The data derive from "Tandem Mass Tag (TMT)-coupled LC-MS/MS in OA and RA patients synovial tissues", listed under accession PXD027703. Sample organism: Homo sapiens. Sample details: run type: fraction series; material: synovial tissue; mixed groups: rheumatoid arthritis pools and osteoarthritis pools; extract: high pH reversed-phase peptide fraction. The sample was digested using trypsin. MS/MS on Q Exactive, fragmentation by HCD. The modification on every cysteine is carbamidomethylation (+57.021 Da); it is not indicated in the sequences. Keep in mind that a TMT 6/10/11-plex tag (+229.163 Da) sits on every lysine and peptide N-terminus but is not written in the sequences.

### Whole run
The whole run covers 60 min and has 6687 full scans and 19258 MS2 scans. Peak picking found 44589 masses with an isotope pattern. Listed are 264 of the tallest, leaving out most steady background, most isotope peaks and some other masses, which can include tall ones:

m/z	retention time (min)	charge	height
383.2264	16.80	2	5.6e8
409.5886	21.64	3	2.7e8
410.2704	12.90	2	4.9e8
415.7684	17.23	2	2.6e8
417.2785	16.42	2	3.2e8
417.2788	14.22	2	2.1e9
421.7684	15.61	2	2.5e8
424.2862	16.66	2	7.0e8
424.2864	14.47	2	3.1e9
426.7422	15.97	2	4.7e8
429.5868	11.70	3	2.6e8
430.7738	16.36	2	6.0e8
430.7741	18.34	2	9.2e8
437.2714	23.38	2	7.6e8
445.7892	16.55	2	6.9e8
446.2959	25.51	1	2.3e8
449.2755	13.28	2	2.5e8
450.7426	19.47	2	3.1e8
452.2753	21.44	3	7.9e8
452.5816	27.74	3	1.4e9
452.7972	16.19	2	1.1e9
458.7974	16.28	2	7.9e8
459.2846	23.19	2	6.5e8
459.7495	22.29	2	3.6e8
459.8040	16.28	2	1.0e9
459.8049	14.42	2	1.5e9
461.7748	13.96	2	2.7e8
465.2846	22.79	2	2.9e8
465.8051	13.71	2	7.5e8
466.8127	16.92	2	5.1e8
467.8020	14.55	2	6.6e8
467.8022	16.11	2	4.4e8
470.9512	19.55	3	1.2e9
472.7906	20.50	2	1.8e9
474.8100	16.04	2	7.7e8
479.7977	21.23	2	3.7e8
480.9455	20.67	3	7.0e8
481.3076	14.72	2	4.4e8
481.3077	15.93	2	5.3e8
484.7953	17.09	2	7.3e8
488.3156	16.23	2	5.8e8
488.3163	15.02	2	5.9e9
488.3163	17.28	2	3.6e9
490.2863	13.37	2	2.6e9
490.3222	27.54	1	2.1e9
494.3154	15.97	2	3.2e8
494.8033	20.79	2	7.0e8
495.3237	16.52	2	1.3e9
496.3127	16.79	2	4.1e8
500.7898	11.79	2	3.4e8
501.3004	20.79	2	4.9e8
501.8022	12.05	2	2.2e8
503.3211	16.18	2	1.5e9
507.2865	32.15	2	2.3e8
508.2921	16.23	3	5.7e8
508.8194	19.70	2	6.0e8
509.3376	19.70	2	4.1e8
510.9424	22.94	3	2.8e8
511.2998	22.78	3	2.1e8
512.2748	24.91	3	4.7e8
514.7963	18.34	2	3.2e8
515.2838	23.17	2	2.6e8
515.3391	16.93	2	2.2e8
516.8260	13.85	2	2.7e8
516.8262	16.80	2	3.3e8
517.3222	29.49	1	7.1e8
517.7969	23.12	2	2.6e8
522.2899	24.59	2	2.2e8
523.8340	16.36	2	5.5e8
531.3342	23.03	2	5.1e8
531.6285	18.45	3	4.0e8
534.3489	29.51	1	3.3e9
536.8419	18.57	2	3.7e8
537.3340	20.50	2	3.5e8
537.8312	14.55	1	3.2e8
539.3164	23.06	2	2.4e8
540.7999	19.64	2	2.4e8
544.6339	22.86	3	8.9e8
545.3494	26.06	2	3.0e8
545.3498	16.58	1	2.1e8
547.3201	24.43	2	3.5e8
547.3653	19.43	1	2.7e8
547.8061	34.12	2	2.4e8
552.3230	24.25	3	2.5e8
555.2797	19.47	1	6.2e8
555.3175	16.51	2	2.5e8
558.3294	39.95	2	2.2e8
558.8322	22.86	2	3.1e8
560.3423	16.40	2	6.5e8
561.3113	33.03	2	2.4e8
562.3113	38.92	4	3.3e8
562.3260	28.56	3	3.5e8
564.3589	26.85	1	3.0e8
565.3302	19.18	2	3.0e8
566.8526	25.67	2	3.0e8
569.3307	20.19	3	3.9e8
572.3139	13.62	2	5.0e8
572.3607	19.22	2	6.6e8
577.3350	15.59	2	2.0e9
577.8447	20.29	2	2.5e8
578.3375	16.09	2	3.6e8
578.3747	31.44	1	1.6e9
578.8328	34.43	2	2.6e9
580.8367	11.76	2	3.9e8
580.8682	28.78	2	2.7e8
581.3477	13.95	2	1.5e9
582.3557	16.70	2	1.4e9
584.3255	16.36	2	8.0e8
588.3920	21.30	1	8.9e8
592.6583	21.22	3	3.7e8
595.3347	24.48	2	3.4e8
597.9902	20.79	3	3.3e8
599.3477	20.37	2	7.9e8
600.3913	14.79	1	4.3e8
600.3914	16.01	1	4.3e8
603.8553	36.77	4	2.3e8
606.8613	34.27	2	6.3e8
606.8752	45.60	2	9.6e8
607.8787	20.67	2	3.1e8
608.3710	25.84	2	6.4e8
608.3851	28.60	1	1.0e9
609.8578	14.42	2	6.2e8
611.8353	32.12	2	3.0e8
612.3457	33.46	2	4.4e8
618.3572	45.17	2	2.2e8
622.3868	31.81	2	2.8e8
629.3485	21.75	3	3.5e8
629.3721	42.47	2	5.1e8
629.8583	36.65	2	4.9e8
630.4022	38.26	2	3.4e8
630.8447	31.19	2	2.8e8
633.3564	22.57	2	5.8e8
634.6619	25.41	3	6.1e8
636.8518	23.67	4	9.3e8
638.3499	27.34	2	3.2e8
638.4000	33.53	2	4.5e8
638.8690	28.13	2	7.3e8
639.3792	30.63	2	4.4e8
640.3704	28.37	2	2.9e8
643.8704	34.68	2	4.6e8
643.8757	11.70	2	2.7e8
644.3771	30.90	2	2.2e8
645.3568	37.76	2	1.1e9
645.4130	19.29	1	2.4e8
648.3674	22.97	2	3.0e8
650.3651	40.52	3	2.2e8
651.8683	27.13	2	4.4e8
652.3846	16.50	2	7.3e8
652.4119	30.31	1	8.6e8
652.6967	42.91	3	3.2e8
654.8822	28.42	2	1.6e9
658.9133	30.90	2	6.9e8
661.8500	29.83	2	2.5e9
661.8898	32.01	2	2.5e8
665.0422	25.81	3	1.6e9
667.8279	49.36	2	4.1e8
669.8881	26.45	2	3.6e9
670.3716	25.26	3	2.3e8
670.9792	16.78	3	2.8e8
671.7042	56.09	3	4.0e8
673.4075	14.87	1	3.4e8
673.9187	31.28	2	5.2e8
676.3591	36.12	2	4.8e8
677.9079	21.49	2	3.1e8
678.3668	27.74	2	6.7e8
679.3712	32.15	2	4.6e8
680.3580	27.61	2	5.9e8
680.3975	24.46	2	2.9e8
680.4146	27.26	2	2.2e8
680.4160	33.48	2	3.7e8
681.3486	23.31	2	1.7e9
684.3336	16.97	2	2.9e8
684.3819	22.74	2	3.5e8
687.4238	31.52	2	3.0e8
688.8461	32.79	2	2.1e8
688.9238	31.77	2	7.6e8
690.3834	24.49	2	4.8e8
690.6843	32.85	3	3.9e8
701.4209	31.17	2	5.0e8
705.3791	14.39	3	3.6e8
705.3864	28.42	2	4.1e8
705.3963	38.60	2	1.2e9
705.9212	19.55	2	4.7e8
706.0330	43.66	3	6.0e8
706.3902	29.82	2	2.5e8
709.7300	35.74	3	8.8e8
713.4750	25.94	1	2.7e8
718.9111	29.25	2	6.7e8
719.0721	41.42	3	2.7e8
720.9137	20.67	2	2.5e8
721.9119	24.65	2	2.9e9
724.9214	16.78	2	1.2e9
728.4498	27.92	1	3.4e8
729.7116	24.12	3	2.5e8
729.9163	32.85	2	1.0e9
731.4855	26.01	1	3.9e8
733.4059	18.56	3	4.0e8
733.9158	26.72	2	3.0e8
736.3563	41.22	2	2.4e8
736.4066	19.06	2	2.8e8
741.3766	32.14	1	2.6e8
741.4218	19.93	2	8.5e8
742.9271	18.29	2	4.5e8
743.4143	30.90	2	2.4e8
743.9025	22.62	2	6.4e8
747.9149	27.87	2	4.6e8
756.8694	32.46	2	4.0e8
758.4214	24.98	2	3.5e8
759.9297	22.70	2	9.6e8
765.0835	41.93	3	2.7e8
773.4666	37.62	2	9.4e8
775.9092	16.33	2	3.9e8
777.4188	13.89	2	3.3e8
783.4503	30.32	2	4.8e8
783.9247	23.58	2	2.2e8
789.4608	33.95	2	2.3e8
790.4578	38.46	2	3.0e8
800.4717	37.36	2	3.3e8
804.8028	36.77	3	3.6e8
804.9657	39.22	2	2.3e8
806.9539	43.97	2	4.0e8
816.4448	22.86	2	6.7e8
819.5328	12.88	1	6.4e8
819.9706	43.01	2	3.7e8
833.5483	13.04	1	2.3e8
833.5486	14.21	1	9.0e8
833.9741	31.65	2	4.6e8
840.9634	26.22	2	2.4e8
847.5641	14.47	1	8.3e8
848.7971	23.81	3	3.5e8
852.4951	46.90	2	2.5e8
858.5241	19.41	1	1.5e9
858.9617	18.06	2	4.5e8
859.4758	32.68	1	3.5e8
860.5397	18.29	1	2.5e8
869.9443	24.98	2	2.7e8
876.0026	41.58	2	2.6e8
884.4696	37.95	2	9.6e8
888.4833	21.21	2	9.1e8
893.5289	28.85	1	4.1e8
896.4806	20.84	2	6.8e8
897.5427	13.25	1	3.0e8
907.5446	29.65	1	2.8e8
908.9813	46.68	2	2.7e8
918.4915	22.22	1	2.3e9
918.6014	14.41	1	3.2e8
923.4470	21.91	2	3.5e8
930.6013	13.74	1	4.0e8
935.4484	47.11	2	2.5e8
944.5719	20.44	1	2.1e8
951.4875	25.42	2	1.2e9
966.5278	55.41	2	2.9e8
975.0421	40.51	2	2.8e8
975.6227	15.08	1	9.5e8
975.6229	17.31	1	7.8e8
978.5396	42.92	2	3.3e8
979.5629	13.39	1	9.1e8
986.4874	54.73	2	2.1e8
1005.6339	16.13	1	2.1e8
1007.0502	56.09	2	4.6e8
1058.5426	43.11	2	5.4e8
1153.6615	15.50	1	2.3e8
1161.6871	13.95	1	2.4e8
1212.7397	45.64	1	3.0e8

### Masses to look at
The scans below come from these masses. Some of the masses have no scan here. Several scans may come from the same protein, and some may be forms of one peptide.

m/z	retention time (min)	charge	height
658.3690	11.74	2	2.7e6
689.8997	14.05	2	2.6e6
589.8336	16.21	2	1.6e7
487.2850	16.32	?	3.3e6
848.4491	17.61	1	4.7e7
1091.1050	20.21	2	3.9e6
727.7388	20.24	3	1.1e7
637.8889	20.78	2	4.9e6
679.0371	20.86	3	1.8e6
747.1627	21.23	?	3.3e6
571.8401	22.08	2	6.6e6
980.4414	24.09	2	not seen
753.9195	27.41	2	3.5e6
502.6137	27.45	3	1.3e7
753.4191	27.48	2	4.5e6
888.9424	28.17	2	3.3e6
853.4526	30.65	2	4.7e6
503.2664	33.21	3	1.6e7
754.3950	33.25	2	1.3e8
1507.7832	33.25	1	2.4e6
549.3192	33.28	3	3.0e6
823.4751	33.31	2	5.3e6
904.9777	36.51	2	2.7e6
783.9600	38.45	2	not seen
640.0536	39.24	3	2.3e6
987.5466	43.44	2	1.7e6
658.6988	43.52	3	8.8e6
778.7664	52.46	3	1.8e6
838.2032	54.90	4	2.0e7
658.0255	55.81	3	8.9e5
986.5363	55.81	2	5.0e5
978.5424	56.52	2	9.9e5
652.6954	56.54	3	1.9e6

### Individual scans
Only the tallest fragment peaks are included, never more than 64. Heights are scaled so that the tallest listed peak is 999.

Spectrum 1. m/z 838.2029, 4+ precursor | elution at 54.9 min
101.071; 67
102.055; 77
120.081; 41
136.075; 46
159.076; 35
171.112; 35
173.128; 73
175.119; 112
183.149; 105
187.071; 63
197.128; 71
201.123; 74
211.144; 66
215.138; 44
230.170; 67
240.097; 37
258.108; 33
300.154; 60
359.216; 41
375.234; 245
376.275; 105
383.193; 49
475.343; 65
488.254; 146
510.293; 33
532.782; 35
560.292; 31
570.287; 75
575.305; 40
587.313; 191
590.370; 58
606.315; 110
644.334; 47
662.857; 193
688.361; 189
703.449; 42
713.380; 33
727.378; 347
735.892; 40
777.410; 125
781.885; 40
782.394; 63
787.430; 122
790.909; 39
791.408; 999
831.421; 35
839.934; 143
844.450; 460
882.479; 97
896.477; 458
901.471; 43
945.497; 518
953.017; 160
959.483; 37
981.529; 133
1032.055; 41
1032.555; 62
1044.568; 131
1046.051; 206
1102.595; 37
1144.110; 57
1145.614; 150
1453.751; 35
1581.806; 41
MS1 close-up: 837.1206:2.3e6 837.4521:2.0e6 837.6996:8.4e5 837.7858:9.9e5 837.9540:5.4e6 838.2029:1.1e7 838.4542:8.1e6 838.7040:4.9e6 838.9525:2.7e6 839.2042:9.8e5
Matches:
1. EEPPRPEFLEQPLLGELTVTGVTPDSLR isolated at M+1, probability 99%
Source protein: Tenascin-X (TNXB, P22105)
Ion assignments:
* 791.408 = b11^2
* 945.497 = y9
* 844.450 = y8
* 896.477 = b13^2
* 727.378 = b10^2
* 375.234 = y3
* 1046.051 = b16^2
* 662.857 = b9^2
* 587.313 = y5
* 688.361 = y6
* 953.017 = b14^2
* 1145.614 = y11
* 488.254 = b2
* 839.934 = b12^2
* 981.529 = b15^2
* 1044.568 = y10
* 787.430 = y7
* 175.119 = y1
* 606.315 = b8^2
* 183.149 = internal PL-CO
* 102.055 = immonium E
* 570.287 = y5-NH3
* 201.123 = internal TV
* 173.128 = internal TV-CO
* 197.128 = internal LT-H2O
* 101.071 = immonium Q
* 230.170 = whole tag
* 211.144 = internal PL
* 187.071 = internal GE
* 300.154 = internal LGE
* 1144.110 = b18-H2O^2
* 215.138 = internal LT
* 359.216 = b1
* 1581.806 = b11
* 120.081 = immonium F
* 240.097 = internal EQ-H2O
* 1102.595 = b17^2
* 159.076 = internal TG
* 171.112 = internal LG
* 532.782 = b7^2
* 831.421 = b12-NH3^2
* 1453.751 = b10
* 510.293 = internal PLLGE
* 258.108 = internal EQ

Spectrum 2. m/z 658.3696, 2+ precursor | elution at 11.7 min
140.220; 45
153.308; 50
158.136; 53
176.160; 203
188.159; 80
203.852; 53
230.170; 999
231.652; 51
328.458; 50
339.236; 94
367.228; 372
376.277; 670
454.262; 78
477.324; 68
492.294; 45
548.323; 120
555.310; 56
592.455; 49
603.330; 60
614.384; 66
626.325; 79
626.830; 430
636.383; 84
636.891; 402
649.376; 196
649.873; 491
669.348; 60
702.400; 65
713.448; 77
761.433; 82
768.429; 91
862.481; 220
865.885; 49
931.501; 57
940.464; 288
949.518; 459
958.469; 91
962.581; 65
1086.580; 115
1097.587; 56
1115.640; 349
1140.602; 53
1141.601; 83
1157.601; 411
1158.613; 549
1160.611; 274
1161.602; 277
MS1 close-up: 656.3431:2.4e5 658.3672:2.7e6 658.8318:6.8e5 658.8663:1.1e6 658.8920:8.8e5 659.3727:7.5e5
Matches:
1. HSTGGVGDK, probability 99%
Source protein: Thymidine phosphorylase (TYMP, P19971)
Ion assignments:
* 230.170 = whole tag
* 376.277 = y1
* 949.518 = y8
* 367.228 = b1
* 940.464 = b8
* 862.481 = y7
* 649.376 = parent-H2O^2
* 548.323 = y3
* 339.236 = a1
* 768.429 = b6
* 761.433 = y6
* 454.262 = b2
* 669.348 = b5
* 931.501 = y8-H2O
* 555.310 = b3

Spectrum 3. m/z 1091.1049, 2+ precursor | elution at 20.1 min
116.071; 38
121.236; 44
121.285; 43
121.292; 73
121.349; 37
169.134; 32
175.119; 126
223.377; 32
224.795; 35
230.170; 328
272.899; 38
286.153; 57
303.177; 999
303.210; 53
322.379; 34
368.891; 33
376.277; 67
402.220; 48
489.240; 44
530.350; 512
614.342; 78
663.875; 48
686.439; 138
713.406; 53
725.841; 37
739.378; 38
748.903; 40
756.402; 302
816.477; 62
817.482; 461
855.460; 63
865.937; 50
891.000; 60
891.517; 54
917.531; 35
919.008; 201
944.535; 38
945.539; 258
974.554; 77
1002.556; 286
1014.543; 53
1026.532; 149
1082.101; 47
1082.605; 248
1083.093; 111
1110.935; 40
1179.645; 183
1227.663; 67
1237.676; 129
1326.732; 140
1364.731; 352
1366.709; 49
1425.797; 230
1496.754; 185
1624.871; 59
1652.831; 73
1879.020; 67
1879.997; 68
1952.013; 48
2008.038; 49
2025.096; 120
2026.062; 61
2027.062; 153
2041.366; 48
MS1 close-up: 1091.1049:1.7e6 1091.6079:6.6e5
Matches:
1. DKDGQPQVVPVAADQR, probability 99%
Source protein: Tenascin-X (TNXB, P22105)
Ion assignments:
* 303.177 = y2
* 817.482 = b3
* 1364.731 = y13
* 230.170 = whole tag
* 756.402 = y7
* 1002.556 = b5
* 1082.605 = y10
* 1425.797 = b9
* 919.008 = y15^2
* 1179.645 = y11
* 1326.732 = b8
* 175.119 = y1
* 1227.663 = b7
* 1879.020 = b14
* 855.460 = y8
* 286.153 = y2-NH3
* 713.406 = b9^2
* 663.875 = b8^2
* 1082.101 = parent-H2O^2
* 489.240 = y4
* 739.378 = y7-NH3

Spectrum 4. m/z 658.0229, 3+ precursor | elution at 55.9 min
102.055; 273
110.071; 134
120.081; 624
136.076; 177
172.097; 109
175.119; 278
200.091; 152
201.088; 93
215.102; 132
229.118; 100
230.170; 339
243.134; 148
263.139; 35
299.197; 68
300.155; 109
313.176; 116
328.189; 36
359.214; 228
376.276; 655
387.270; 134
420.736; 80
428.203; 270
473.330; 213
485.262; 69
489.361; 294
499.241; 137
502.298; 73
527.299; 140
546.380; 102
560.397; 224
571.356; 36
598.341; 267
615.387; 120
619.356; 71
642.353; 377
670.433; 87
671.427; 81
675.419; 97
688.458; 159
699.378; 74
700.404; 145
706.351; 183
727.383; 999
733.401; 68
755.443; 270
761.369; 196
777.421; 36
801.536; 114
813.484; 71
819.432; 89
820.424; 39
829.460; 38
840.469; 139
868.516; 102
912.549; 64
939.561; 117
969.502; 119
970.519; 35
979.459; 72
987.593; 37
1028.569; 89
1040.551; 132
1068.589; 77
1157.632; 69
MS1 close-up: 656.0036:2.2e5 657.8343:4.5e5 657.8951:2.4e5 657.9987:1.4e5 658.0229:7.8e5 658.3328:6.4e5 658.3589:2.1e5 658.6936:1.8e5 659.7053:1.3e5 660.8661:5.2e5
Matches:
1. EPAAEIEALLGM[Oxidation]DLVR, probability 99%
Source protein: Secernin-1 (SCRN1, Q12765)
Ion assignments:
* 727.383 = b5
* 642.353 = y6-CH4SO
* 230.170 = whole tag
* 175.119 = y1
* 102.055 = immonium E
* 755.443 = y7-CH4SO
* 598.341 = b4
* 359.214 = b1
* 706.351 = y6
* 527.299 = b3
* 840.469 = b6
* 387.270 = y3
* 1040.551 = b8
* 969.502 = b7
* 939.561 = y9-CH4SO
* 819.432 = y7
* 502.298 = y4

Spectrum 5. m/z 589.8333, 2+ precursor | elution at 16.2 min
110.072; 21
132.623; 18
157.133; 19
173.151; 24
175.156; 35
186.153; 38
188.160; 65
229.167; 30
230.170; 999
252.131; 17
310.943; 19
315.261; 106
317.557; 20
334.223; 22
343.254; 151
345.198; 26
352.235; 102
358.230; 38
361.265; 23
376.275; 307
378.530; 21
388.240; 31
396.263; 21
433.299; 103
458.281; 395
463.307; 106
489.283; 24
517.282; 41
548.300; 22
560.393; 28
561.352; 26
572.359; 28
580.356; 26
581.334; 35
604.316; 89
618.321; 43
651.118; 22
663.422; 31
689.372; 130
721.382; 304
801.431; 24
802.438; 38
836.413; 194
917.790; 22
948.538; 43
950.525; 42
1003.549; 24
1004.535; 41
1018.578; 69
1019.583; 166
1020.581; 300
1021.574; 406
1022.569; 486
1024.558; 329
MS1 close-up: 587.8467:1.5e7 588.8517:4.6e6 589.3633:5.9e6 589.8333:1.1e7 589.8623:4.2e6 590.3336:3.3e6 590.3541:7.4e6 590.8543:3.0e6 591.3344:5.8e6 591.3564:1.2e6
Matches:
1. LDCGAGK, probability 98%
Source protein: Secernin-1 (SCRN1, Q12765)
Ion assignments:
* 230.170 = whole tag
* 458.281 = b2
* 376.275 = y1
* 721.382 = y5
* 836.413 = y6
* 343.254 = b1
* 315.261 = a1
* 433.299 = y2
* 561.352 = y4

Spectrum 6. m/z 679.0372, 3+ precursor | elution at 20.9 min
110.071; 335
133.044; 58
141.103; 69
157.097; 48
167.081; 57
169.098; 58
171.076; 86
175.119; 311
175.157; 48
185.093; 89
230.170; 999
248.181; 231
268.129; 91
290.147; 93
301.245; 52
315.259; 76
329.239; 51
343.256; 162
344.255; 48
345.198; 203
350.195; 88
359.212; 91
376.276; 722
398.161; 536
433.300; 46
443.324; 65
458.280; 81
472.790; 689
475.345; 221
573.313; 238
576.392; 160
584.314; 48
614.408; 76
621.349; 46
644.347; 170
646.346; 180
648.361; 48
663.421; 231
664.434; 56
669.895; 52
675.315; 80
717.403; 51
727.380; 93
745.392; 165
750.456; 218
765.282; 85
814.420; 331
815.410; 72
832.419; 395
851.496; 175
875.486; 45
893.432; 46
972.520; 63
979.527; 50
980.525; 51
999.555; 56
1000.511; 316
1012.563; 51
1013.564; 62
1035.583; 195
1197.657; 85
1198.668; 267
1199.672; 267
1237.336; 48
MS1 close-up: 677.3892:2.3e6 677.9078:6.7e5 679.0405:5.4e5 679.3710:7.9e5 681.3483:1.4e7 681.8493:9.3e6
Matches:
1. EVDATSPAPSTSSTVK, probability 99%
Source protein: Gamma-interferon-inducible protein 16 (IFI16, Q16666)
Ion assignments:
* 230.170 = whole tag
* 376.276 = y1
* 832.419 = b6
* 814.420 = b6-H2O
* 1000.511 = b8
* 573.313 = b3
* 663.421 = y4
* 475.345 = y2
* 750.456 = y5
* 1035.583 = y8
* 851.496 = y6
* 644.347 = b4
* 745.392 = b5
* 576.392 = y3
* 727.380 = b5-H2O
* 359.212 = b1
* 458.280 = b2
* 972.520 = a8

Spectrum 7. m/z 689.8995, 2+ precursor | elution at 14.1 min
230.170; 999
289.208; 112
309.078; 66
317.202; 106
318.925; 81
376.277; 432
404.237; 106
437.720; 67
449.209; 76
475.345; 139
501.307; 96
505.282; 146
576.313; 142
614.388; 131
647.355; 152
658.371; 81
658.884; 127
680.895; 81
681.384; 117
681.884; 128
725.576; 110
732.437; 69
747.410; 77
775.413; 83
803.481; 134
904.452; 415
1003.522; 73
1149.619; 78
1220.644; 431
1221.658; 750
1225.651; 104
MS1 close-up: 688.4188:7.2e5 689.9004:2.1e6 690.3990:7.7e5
Matches:
1. SSTAAQEVK, probability 99%
Source protein: Protein RCC2 (RCC2, Q9P258)
Ion assignments:
* 230.170 = whole tag
* 376.277 = y1
* 904.452 = b7
* 647.355 = b5
* 505.282 = b3
* 576.313 = b4
* 475.345 = y2
* 803.481 = y5
* 681.884 = parent-NH3^2 M+1
* 681.384 = parent-NH3^2
* 289.208 = a1
* 404.237 = b2
* 317.202 = b1
* 775.413 = b6
* 680.895 = parent-H2O^2
* 1003.522 = b8
* 732.437 = y4

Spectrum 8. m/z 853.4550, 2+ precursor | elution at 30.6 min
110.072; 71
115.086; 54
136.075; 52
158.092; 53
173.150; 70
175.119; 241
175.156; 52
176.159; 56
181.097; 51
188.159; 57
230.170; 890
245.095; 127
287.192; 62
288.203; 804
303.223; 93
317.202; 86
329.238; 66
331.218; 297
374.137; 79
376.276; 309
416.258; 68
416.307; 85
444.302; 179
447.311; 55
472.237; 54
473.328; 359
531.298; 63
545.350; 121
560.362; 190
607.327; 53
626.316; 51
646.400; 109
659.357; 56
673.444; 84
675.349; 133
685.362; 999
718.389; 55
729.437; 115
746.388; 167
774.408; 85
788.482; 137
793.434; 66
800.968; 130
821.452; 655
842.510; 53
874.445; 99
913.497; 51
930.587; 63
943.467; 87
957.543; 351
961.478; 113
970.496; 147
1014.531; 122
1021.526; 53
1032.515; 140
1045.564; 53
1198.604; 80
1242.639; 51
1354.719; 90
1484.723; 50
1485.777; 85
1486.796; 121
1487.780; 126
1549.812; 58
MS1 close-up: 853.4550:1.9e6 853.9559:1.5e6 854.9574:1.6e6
Matches:
1. TITTM[Oxidation]IDGPQDLR, probability 99%
Source protein: Tenascin-X (TNXB, P22105)
Ion assignments:
* 685.362 = y6
* 230.170 = whole tag
* 288.203 = y2
* 821.452 = parent-CH4SO^2
* 957.543 = b7-CH4SO
* 331.218 = b1
* 175.119 = y1
* 444.302 = b2
* 545.350 = b3
* 729.437 = b5-CH4SO
* 646.400 = b4
* 303.223 = a1
* 416.307 = a2
* 1198.604 = y11-CH4SO
* 793.434 = b5
* 158.092 = y1-NH3

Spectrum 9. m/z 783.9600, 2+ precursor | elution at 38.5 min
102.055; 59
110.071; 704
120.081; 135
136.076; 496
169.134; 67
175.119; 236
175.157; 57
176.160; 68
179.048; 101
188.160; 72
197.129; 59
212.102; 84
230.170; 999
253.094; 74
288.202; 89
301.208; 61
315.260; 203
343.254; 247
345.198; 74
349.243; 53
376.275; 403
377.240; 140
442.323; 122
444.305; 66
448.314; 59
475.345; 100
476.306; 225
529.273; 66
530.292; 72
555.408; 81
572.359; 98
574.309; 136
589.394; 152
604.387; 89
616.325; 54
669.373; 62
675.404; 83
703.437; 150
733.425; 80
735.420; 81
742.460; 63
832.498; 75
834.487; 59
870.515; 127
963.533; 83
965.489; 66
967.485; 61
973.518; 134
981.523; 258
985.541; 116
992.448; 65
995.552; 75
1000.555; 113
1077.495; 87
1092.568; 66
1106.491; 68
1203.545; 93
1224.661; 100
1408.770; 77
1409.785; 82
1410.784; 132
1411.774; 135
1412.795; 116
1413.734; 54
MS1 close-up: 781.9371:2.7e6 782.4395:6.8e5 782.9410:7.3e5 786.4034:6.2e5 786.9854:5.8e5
Matches:
1. ITQYVEEVK, probability 99%
Source protein: Syntaxin-2 (STX2, P32856)
Ion assignments:
* 230.170 = whole tag
* 136.076 = immonium Y
* 376.275 = y1
* 343.254 = b1
* 315.260 = a1
* 1224.661 = y8
* 475.345 = y2
* 572.359 = b3
* 604.387 = y3
* 963.533 = b6
* 735.420 = b4
* 733.425 = y4
* 995.552 = y6
* 832.498 = y5
* 1092.568 = b7
* 444.305 = b2
* 102.055 = immonium E
* 834.487 = b5

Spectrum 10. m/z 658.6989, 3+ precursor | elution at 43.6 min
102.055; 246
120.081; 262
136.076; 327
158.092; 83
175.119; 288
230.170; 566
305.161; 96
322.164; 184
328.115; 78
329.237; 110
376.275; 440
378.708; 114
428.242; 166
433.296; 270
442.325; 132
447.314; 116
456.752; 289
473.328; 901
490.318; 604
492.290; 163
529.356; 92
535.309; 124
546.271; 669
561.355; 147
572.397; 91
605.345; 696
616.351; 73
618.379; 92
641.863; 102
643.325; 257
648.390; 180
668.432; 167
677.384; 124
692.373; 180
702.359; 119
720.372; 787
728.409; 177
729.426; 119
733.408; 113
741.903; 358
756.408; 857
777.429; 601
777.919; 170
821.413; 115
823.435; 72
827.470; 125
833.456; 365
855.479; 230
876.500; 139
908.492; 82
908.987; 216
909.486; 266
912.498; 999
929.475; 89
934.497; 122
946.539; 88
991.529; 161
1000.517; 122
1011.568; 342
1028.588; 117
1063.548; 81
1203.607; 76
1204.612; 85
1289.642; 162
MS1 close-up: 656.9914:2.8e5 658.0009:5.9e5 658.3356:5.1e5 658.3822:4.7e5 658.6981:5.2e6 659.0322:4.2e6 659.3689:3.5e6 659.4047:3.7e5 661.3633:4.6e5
Matches:
1. VLSRPEELEAEAVFR, probability 99%
Source protein: Dihydropyrimidinase-related protein 3 (DPYSL3, Q14195)
Ion assignments:
* 777.429 = b12^2
* 230.170 = whole tag
* 741.903 = b11^2
* 175.119 = y1
* 120.081 = immonium F
* 102.055 = immonium E
* 692.373 = y6
* 668.432 = b4-NH3
* 492.290 = y4
* 1289.642 = y11
* 442.325 = b2
* 677.384 = b10^2
* 934.497 = y8
* 821.413 = y7
* 329.237 = b1
* 641.863 = b9^2
* 305.161 = y2-NH3
* 529.356 = b3
* 158.092 = y1-NH3
* 1063.548 = y9
* 823.435 = y14^2

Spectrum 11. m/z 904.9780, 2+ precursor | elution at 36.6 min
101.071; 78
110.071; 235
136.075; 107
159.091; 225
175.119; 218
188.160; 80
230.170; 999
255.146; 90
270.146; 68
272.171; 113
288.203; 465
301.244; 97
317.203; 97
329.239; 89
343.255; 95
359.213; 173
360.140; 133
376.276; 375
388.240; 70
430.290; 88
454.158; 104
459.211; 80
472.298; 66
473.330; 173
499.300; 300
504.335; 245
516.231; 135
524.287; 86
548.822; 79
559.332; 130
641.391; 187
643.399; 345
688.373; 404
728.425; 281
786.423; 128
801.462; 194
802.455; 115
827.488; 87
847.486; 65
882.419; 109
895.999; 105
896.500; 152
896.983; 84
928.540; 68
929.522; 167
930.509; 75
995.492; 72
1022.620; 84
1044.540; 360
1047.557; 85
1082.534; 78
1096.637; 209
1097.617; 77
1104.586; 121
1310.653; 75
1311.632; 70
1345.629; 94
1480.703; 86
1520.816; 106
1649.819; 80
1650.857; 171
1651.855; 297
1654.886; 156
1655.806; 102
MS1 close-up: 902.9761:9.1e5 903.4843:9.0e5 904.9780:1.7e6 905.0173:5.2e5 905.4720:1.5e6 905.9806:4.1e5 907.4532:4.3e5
Matches:
1. VECTYISIDQVPR, probability 90%
Source protein: Secernin-1 (SCRN1, Q12765)
Ion assignments:
* 230.170 = whole tag
* 499.300 = y4
* 175.119 = y1
* 272.171 = y2
* 882.419 = b5
* 136.075 = immonium Y
* 301.244 = a1
* 255.146 = y2-NH3
* 329.239 = b1
* 430.290 = a2
* 1480.703 = y12
* 1082.534 = b7
* 101.071 = immonium Q
* 1310.653 = b9
* 995.492 = b6

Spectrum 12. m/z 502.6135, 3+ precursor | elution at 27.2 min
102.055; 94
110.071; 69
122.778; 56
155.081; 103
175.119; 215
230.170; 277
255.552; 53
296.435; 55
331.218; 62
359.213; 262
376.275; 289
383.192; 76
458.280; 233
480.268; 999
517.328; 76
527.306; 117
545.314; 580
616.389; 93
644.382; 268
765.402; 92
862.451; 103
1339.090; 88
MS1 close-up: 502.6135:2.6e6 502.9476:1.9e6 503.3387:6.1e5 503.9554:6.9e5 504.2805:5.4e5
Matches:
1. EVSVPGLDPAHR, probability 99%
Source protein: Tenascin-X (TNXB, P22105)
Ion assignments:
* 480.268 = y4
* 545.314 = b3
* 230.170 = whole tag
* 644.382 = b4
* 359.213 = b1
* 458.280 = b2
* 175.119 = y1
* 527.306 = b3-H2O
* 155.081 = internal PG
* 862.451 = y8
* 102.055 = immonium E
* 616.389 = a4
* 765.402 = y7
* 383.192 = internal PGLD
* 110.071 = immonium H
* 331.218 = a1

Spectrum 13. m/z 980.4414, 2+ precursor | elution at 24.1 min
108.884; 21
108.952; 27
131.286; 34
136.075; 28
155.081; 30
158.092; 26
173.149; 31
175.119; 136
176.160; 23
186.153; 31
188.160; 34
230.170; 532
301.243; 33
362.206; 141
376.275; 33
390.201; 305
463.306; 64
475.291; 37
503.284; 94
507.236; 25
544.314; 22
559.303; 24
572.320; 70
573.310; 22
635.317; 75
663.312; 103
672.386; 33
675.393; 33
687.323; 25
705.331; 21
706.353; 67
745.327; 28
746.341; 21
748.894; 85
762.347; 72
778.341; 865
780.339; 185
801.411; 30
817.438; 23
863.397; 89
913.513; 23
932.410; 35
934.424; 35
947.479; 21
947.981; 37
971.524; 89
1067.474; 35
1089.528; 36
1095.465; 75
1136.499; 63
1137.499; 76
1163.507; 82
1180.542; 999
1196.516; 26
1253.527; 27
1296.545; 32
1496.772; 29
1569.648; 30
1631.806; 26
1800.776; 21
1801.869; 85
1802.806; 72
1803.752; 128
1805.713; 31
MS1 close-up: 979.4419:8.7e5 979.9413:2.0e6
Matches:
1. CLCDPGYTGPTCATR isolated at M+2, probability 99%
Source protein: Tenascin-X (TNXB, P22105)
Ion assignments:
* 1180.542 = y11
* 778.341 = b4
* 230.170 = whole tag
* 390.201 = b1
* 362.206 = a1
* 175.119 = y1
* 663.312 = b3
* 503.284 = b2
* 863.397 = y8
* 1163.507 = y11-NH3
* 635.317 = a3
* 1095.465 = b7
* 762.347 = y7
* 475.291 = a2
* 932.410 = b6
* 1067.474 = a7
* 155.081 = internal PG
* 745.327 = y7-NH3
* 136.075 = immonium Y
* 1253.527 = b9
* 1196.516 = b8
* 158.092 = y1-NH3
* 507.236 = y4
* 687.323 = y6-H2O
* 705.331 = y6

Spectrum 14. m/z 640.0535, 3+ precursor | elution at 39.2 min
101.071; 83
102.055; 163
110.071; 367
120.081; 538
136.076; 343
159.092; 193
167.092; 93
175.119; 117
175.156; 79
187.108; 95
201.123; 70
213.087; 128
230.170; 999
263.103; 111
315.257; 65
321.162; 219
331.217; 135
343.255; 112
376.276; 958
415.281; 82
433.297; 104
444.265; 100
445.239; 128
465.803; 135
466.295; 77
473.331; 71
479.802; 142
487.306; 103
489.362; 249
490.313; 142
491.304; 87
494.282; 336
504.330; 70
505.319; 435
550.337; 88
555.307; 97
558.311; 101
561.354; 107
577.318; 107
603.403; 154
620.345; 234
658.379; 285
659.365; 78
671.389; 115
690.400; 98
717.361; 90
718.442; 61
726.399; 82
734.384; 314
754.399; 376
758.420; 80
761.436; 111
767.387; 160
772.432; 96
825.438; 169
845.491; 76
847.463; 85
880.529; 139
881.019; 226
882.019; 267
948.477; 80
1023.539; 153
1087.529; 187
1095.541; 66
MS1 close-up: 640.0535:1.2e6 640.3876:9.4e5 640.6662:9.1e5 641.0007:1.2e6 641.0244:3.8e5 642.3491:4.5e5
Matches:
1. IKEELEDLNK, probability 99%
Source protein: Syntaxin-2 (STX2, P32856)
Ion assignments:
* 230.170 = whole tag
* 376.276 = y1
* 658.379 = b7^2
* 102.055 = immonium E
* 603.403 = y3
* 479.802 = b4^2
* 343.255 = b1
* 415.281 = b3^2
* 315.257 = a1

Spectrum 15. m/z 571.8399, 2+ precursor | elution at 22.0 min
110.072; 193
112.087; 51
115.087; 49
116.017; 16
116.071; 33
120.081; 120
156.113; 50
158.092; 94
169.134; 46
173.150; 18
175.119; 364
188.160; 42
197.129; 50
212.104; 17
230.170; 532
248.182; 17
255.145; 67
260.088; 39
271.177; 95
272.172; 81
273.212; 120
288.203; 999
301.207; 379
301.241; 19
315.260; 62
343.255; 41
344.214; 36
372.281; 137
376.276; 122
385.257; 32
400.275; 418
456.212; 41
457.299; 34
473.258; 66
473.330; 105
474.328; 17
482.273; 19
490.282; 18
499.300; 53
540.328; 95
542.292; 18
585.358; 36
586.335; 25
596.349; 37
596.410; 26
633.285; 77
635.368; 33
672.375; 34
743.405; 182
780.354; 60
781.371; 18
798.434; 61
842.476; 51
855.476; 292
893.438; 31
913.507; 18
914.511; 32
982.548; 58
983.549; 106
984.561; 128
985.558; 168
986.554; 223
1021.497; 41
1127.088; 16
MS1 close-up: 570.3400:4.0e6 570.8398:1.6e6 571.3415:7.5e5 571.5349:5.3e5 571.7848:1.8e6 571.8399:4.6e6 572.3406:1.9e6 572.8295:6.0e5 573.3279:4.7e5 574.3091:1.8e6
Matches:
1. AVPVSGDLR, probability 95%
Source protein: Tenascin-X (TNXB, P22105)
Ion assignments:
* 288.203 = y2
* 230.170 = whole tag
* 400.275 = b2
* 301.207 = b1
* 175.119 = y1
* 855.476 = b7
* 743.405 = y7
* 372.281 = a2
* 273.212 = a1
* 271.177 = y2-NH3
* 158.092 = y1-NH3
* 112.087 = immonium R-NH3
* 842.476 = y8
* 197.129 = internal VP
* 169.134 = internal VP-CO
* 456.212 = internal PVSGD
* 260.088 = internal SGD

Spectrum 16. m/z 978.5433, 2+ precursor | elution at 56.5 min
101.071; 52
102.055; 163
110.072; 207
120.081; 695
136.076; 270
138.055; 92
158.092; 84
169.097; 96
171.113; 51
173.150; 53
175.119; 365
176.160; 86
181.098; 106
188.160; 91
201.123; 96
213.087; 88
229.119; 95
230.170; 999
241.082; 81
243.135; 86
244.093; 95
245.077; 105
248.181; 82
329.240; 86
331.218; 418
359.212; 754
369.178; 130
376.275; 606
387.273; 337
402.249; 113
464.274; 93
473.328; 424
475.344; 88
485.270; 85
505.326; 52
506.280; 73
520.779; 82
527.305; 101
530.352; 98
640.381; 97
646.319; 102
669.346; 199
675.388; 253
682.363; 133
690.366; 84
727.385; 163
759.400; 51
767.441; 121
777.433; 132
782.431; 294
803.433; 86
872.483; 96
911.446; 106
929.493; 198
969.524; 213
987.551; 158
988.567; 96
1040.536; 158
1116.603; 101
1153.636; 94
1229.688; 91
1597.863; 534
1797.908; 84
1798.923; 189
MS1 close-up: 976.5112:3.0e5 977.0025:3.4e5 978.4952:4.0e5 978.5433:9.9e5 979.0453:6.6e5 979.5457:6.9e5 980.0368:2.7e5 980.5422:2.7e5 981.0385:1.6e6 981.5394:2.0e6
Against scan 4, this peptide measures about 15.97 Da lighter. The peaks in common include scan 4's b1, b3, b5, b7, b8, y1 and y3. Shifted by that mass: scan 4's y6 to 690.366.
Matches:
1. EPAAEIEALLGMDLVR, probability 90%
Source protein: Secernin-1 (SCRN1, Q12765)
Ion assignments:
* 230.170 = whole tag
* 359.212 = b1
* 1597.863 = y15
* 331.218 = a1
* 175.119 = y1
* 387.273 = y3
* 969.524 = b7
* 727.385 = b5
* 102.055 = immonium E
* 987.551 = y9
* 1040.536 = b8
* 369.178 = internal PAAE
* 1116.603 = y10
* 527.305 = b3
* 1153.636 = b9
* 1229.688 = y11
* 803.433 = y7
* 485.270 = y4-NH3
* 158.092 = y1-NH3
* 690.366 = y6

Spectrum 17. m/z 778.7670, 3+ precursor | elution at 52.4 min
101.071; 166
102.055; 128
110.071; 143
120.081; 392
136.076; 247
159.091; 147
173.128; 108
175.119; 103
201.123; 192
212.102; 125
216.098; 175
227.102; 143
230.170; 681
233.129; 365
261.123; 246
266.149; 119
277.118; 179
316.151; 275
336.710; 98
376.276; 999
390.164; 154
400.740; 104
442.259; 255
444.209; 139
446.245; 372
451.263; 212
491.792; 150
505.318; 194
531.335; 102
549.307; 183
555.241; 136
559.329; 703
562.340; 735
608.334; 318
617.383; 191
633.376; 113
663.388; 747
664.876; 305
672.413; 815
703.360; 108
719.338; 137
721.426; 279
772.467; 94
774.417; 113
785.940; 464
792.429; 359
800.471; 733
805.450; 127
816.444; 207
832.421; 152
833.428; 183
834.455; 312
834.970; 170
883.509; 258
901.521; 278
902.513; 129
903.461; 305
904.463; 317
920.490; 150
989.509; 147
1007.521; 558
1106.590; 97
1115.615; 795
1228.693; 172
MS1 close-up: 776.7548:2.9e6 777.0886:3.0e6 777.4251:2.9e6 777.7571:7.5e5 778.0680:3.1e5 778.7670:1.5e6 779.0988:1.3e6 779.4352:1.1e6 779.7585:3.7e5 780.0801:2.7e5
Matches:
1. DTILQTVDLVSQETGEK, probability 99%
Source protein: STE20-like serine/threonine-protein kinase (SLK, Q9H2G2)
Ion assignments:
* 376.276 = y1
* 672.413 = b4
* 1115.615 = b8
* 663.388 = y4
* 562.340 = y3
* 800.471 = b5
* 559.329 = b3
* 230.170 = whole tag
* 1007.521 = y7
* 446.245 = b2
* 792.429 = y5
* 904.463 = y6-NH3 M+1
* 903.461 = y6-NH3
* 901.521 = b6
* 316.151 = internal TVD
* 883.509 = b6-H2O
* 505.318 = y2
* 201.123 = internal TV
* 216.098 = internal SQ
* 1228.693 = b9
* 101.071 = immonium Q
* 920.490 = y6
* 989.509 = y7-H2O
* 444.209 = internal QTVD
* 102.055 = immonium E
* 774.417 = y5-H2O
* 173.128 = internal TV-CO
* 531.335 = a3
* 1106.590 = y8

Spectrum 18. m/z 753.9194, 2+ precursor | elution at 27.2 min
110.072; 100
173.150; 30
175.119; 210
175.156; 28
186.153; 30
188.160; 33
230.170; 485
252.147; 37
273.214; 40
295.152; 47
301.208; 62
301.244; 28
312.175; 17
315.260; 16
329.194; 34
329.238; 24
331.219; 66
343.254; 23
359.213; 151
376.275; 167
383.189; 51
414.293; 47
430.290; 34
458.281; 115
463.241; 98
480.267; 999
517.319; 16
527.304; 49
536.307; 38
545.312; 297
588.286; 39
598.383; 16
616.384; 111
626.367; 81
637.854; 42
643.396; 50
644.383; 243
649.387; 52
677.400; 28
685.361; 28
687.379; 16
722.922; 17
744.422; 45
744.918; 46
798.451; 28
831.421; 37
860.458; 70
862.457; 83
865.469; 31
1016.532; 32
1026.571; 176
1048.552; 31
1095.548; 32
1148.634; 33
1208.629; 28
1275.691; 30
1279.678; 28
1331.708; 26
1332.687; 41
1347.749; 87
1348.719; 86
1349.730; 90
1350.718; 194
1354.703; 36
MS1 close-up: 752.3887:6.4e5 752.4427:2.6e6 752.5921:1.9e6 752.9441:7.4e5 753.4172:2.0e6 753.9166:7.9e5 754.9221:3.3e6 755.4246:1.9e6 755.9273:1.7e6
Matches:
1. EVSVPGLDPAHR isolated at M+1, probability 99%
Source protein: Tenascin-X (TNXB, P22105)
Ion assignments:
* 480.267 = y4
* 230.170 = whole tag
* 545.312 = b3
* 644.383 = b4
* 175.119 = y1
* 1026.571 = b8
* 359.213 = b1
* 458.281 = b2
* 616.384 = a4
* 110.072 = immonium H
* 463.241 = y4-NH3
* 862.457 = y8
* 626.367 = b4-H2O
* 331.219 = a1
* 383.189 = internal PGLD
* 527.304 = b3-H2O
* 295.152 = y2-NH3
* 744.918 = parent-H2O^2 M+1
* 744.422 = parent-H2O^2
* 430.290 = a2
* 1048.552 = y10
* 798.451 = b6
* 1331.708 = b11
* 312.175 = y2
* 517.319 = a3

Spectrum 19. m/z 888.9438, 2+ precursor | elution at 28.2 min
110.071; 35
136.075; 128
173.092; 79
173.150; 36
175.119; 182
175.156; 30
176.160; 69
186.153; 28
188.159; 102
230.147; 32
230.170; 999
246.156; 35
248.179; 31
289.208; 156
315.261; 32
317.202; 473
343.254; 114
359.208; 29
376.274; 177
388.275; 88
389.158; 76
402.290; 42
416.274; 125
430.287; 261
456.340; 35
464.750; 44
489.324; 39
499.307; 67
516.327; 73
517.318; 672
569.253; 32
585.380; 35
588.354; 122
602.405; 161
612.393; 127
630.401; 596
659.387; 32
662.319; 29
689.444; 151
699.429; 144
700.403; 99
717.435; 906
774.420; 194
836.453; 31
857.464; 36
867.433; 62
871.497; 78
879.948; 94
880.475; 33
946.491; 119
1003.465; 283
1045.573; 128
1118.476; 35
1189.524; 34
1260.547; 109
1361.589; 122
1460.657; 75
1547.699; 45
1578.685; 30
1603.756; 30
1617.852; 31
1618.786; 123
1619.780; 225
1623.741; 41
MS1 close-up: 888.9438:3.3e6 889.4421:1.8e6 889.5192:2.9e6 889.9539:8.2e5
Matches:
1. SVTAADTAVYYCAR, probability 99%
Source protein: Immunoglobulin heavy variable 4-4 (IGHV4-4, A0A075B6R2) (or a close relative)
Ion assignments:
* 230.170 = whole tag
* 517.318 = b3
* 317.202 = b1
* 1003.465 = y8
* 774.420 = b6
* 175.119 = y1
* 289.208 = a1
* 1045.573 = b9
* 136.075 = immonium Y
* 416.274 = b2
* 588.354 = b4
* 1361.589 = y12
* 946.491 = b8
* 1260.547 = y11
* 879.948 = parent-H2O^2
* 388.275 = a2
* 389.158 = y3-NH3
* 1460.657 = y13
* 499.307 = b3-H2O
* 489.324 = a3
* 857.464 = b7-H2O
* 1118.476 = y9
* 246.156 = y2
* 1189.524 = y10
* 659.387 = b5
* 569.253 = y4

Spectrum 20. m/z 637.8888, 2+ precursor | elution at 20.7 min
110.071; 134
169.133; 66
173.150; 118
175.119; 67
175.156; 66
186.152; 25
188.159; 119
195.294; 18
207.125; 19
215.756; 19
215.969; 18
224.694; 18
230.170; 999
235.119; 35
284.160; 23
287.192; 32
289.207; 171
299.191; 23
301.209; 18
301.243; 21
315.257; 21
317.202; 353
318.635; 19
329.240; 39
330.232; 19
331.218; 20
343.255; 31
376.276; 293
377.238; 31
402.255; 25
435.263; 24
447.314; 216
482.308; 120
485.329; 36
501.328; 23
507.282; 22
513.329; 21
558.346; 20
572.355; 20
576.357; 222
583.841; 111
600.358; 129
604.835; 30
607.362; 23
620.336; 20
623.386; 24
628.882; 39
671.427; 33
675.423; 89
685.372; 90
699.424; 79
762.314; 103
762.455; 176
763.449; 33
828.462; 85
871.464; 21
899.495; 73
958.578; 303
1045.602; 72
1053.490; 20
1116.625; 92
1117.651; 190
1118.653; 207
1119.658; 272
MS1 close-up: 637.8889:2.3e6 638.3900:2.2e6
Matches:
1. SPVSVEAK, probability 99%
Source protein: Tenascin-X (TNXB, P22105)
Ion assignments:
* 230.170 = whole tag
* 317.202 = b1
* 958.578 = y7
* 376.276 = y1
* 576.357 = y3
* 447.314 = y2
* 762.455 = y5
* 289.207 = a1
* 600.358 = b4
* 675.423 = y4
* 828.462 = b6
* 699.424 = b5
* 899.495 = b7
* 628.882 = parent-H2O^2
* 485.329 = a3
* 671.427 = a5
* 284.160 = internal PVS
* 513.329 = b3
* 558.346 = y3-H2O

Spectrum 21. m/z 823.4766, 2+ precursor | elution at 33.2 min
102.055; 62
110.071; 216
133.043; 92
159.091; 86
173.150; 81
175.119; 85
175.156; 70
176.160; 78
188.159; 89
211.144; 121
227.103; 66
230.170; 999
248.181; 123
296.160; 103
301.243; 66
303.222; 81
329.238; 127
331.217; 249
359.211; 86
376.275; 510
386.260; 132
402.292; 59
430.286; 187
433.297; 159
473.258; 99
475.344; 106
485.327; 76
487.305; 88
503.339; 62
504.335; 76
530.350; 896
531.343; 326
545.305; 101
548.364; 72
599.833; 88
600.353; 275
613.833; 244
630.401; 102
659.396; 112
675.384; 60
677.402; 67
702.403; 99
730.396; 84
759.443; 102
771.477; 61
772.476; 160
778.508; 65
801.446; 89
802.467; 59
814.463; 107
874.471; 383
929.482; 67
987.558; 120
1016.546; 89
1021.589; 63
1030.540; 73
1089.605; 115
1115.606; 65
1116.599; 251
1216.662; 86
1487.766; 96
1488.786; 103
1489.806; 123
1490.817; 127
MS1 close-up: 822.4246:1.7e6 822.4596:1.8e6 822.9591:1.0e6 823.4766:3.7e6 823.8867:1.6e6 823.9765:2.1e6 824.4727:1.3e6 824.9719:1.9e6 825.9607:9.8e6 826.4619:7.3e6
Matches:
1. TVTVEDLEPGK, probability 99%
Source protein: Tenascin-X (TNXB, P22105)
Ion assignments:
* 230.170 = whole tag
* 530.350 = y3
* 376.275 = y1
* 874.471 = b6
* 1116.599 = b8
* 331.217 = b1
* 430.286 = b2
* 772.476 = y5
* 433.297 = y2
* 987.558 = b7
* 659.396 = y4
* 814.463 = parent-H2O^2
* 630.401 = b4
* 759.443 = b5
* 1016.546 = y7
* 599.833 = y9-H2O^2
* 1216.662 = y9
* 303.222 = a1
* 227.103 = internal EP
* 1115.606 = y8
* 503.339 = a3
* 102.055 = immonium E
* 402.292 = a2

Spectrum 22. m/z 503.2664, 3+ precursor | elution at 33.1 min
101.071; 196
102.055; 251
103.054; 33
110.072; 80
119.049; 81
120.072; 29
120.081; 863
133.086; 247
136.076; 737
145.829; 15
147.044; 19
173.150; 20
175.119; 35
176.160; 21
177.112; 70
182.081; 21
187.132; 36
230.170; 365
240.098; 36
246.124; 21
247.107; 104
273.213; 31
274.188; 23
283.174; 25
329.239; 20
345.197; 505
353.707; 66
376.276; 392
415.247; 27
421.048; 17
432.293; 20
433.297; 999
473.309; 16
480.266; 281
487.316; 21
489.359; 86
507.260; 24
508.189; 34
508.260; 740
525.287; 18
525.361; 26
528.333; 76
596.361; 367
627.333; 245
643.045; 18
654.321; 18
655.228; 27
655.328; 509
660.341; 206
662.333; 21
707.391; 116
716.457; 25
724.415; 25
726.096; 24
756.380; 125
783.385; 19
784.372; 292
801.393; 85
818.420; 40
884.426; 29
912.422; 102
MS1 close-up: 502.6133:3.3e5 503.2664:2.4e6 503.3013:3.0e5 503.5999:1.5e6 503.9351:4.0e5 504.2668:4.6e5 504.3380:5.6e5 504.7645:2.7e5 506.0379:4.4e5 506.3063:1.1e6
Matches:
1. DYFEQYGK, probability 99%
Source protein: Heterogeneous nuclear ribonucleoprotein A1 (HNRNPA1, P09651) (or a close relative)
Ion assignments:
* 433.297 = y2
* 120.081 = immonium F
* 508.260 = b2
* 136.076 = immonium Y
* 655.328 = b3
* 345.197 = b1
* 376.276 = y1
* 596.361 = y3
* 230.170 = whole tag
* 784.372 = b4
* 480.266 = a2
* 102.055 = immonium E
* 627.333 = a3
* 101.071 = immonium Q
* 756.380 = a4
* 707.391 = y4-NH3
* 912.422 = b5
* 724.415 = y4

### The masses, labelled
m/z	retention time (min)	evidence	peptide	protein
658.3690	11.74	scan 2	HSTGGVGDK	TYMP
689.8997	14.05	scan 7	SSTAAQEVK	RCC2
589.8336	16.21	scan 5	LDCGAGK	SCRN1
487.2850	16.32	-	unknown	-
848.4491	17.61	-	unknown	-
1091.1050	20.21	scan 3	DKDGQPQVVPVAADQR	TNXB
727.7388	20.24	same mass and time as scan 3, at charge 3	DKDGQPQVVPVAADQR	TNXB
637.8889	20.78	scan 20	SPVSVEAK	TNXB
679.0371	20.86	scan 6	EVDATSPAPSTSSTVK	IFI16
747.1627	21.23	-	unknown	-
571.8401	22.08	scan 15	AVPVSGDLR	TNXB
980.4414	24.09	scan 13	CLCDPGYTGPTCATR isolated at M+2	TNXB
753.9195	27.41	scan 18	EVSVPGLDPAHR isolated at M+1	TNXB
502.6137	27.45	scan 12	EVSVPGLDPAHR	TNXB
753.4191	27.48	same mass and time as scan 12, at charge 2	EVSVPGLDPAHR	TNXB
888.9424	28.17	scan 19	SVTAADTAVYYCAR	IGHV4-4 (or a close relative)
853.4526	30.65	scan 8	TITTM[Oxidation]IDGPQDLR	TNXB
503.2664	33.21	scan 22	DYFEQYGK	HNRNPA1 (or a close relative)
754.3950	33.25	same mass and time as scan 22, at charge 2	DYFEQYGK	HNRNPA1 (or a close relative)
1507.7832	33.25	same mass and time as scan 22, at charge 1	DYFEQYGK	HNRNPA1 (or a close relative)
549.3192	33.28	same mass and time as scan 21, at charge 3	TVTVEDLEPGK	TNXB
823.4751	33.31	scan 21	TVTVEDLEPGK	TNXB
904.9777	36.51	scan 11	VECTYISIDQVPR	SCRN1
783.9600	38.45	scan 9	ITQYVEEVK	STX2
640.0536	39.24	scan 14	IKEELEDLNK	STX2
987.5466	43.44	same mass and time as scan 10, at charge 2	VLSRPEELEAEAVFR	DPYSL3
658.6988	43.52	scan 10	VLSRPEELEAEAVFR	DPYSL3
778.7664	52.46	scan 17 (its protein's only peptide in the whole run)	DTILQTVDLVSQETGEK	SLK (rests on one peptide)
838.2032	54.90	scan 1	EEPPRPEFLEQPLLGELTVTGVTPDSLR isolated at M+1	TNXB
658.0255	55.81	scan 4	EPAAEIEALLGM[Oxidation]DLVR	SCRN1
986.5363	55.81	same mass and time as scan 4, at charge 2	EPAAEIEALLGM[Oxidation]DLVR	SCRN1
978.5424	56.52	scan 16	EPAAEIEALLGMDLVR	SCRN1
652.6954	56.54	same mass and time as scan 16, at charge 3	EPAAEIEALLGMDLVR	SCRN1

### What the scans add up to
- Scans 1, 3, 8, 12, 13, 15, 18, 20 and 21: 8 peptides of Tenascin-X (TNXB, P22105). These scans cover residues 636-650, 835-847, 1251-1278, 1510-1525, 1655-1662, 1828-1839, 3305-3313 and 3501-3511 of its 4244 residues.
- Scans 4, 5, 11 and 16: 3 peptides of Secernin-1 (SCRN1, Q12765). These scans cover residues 52-64, 99-114 and 233-239 of its 414 residues.
- Scans 9 and 14: 2 peptides of Syntaxin-2 (STX2, P32856). These scans cover residues 46-54 and 70-79 of its 288 residues.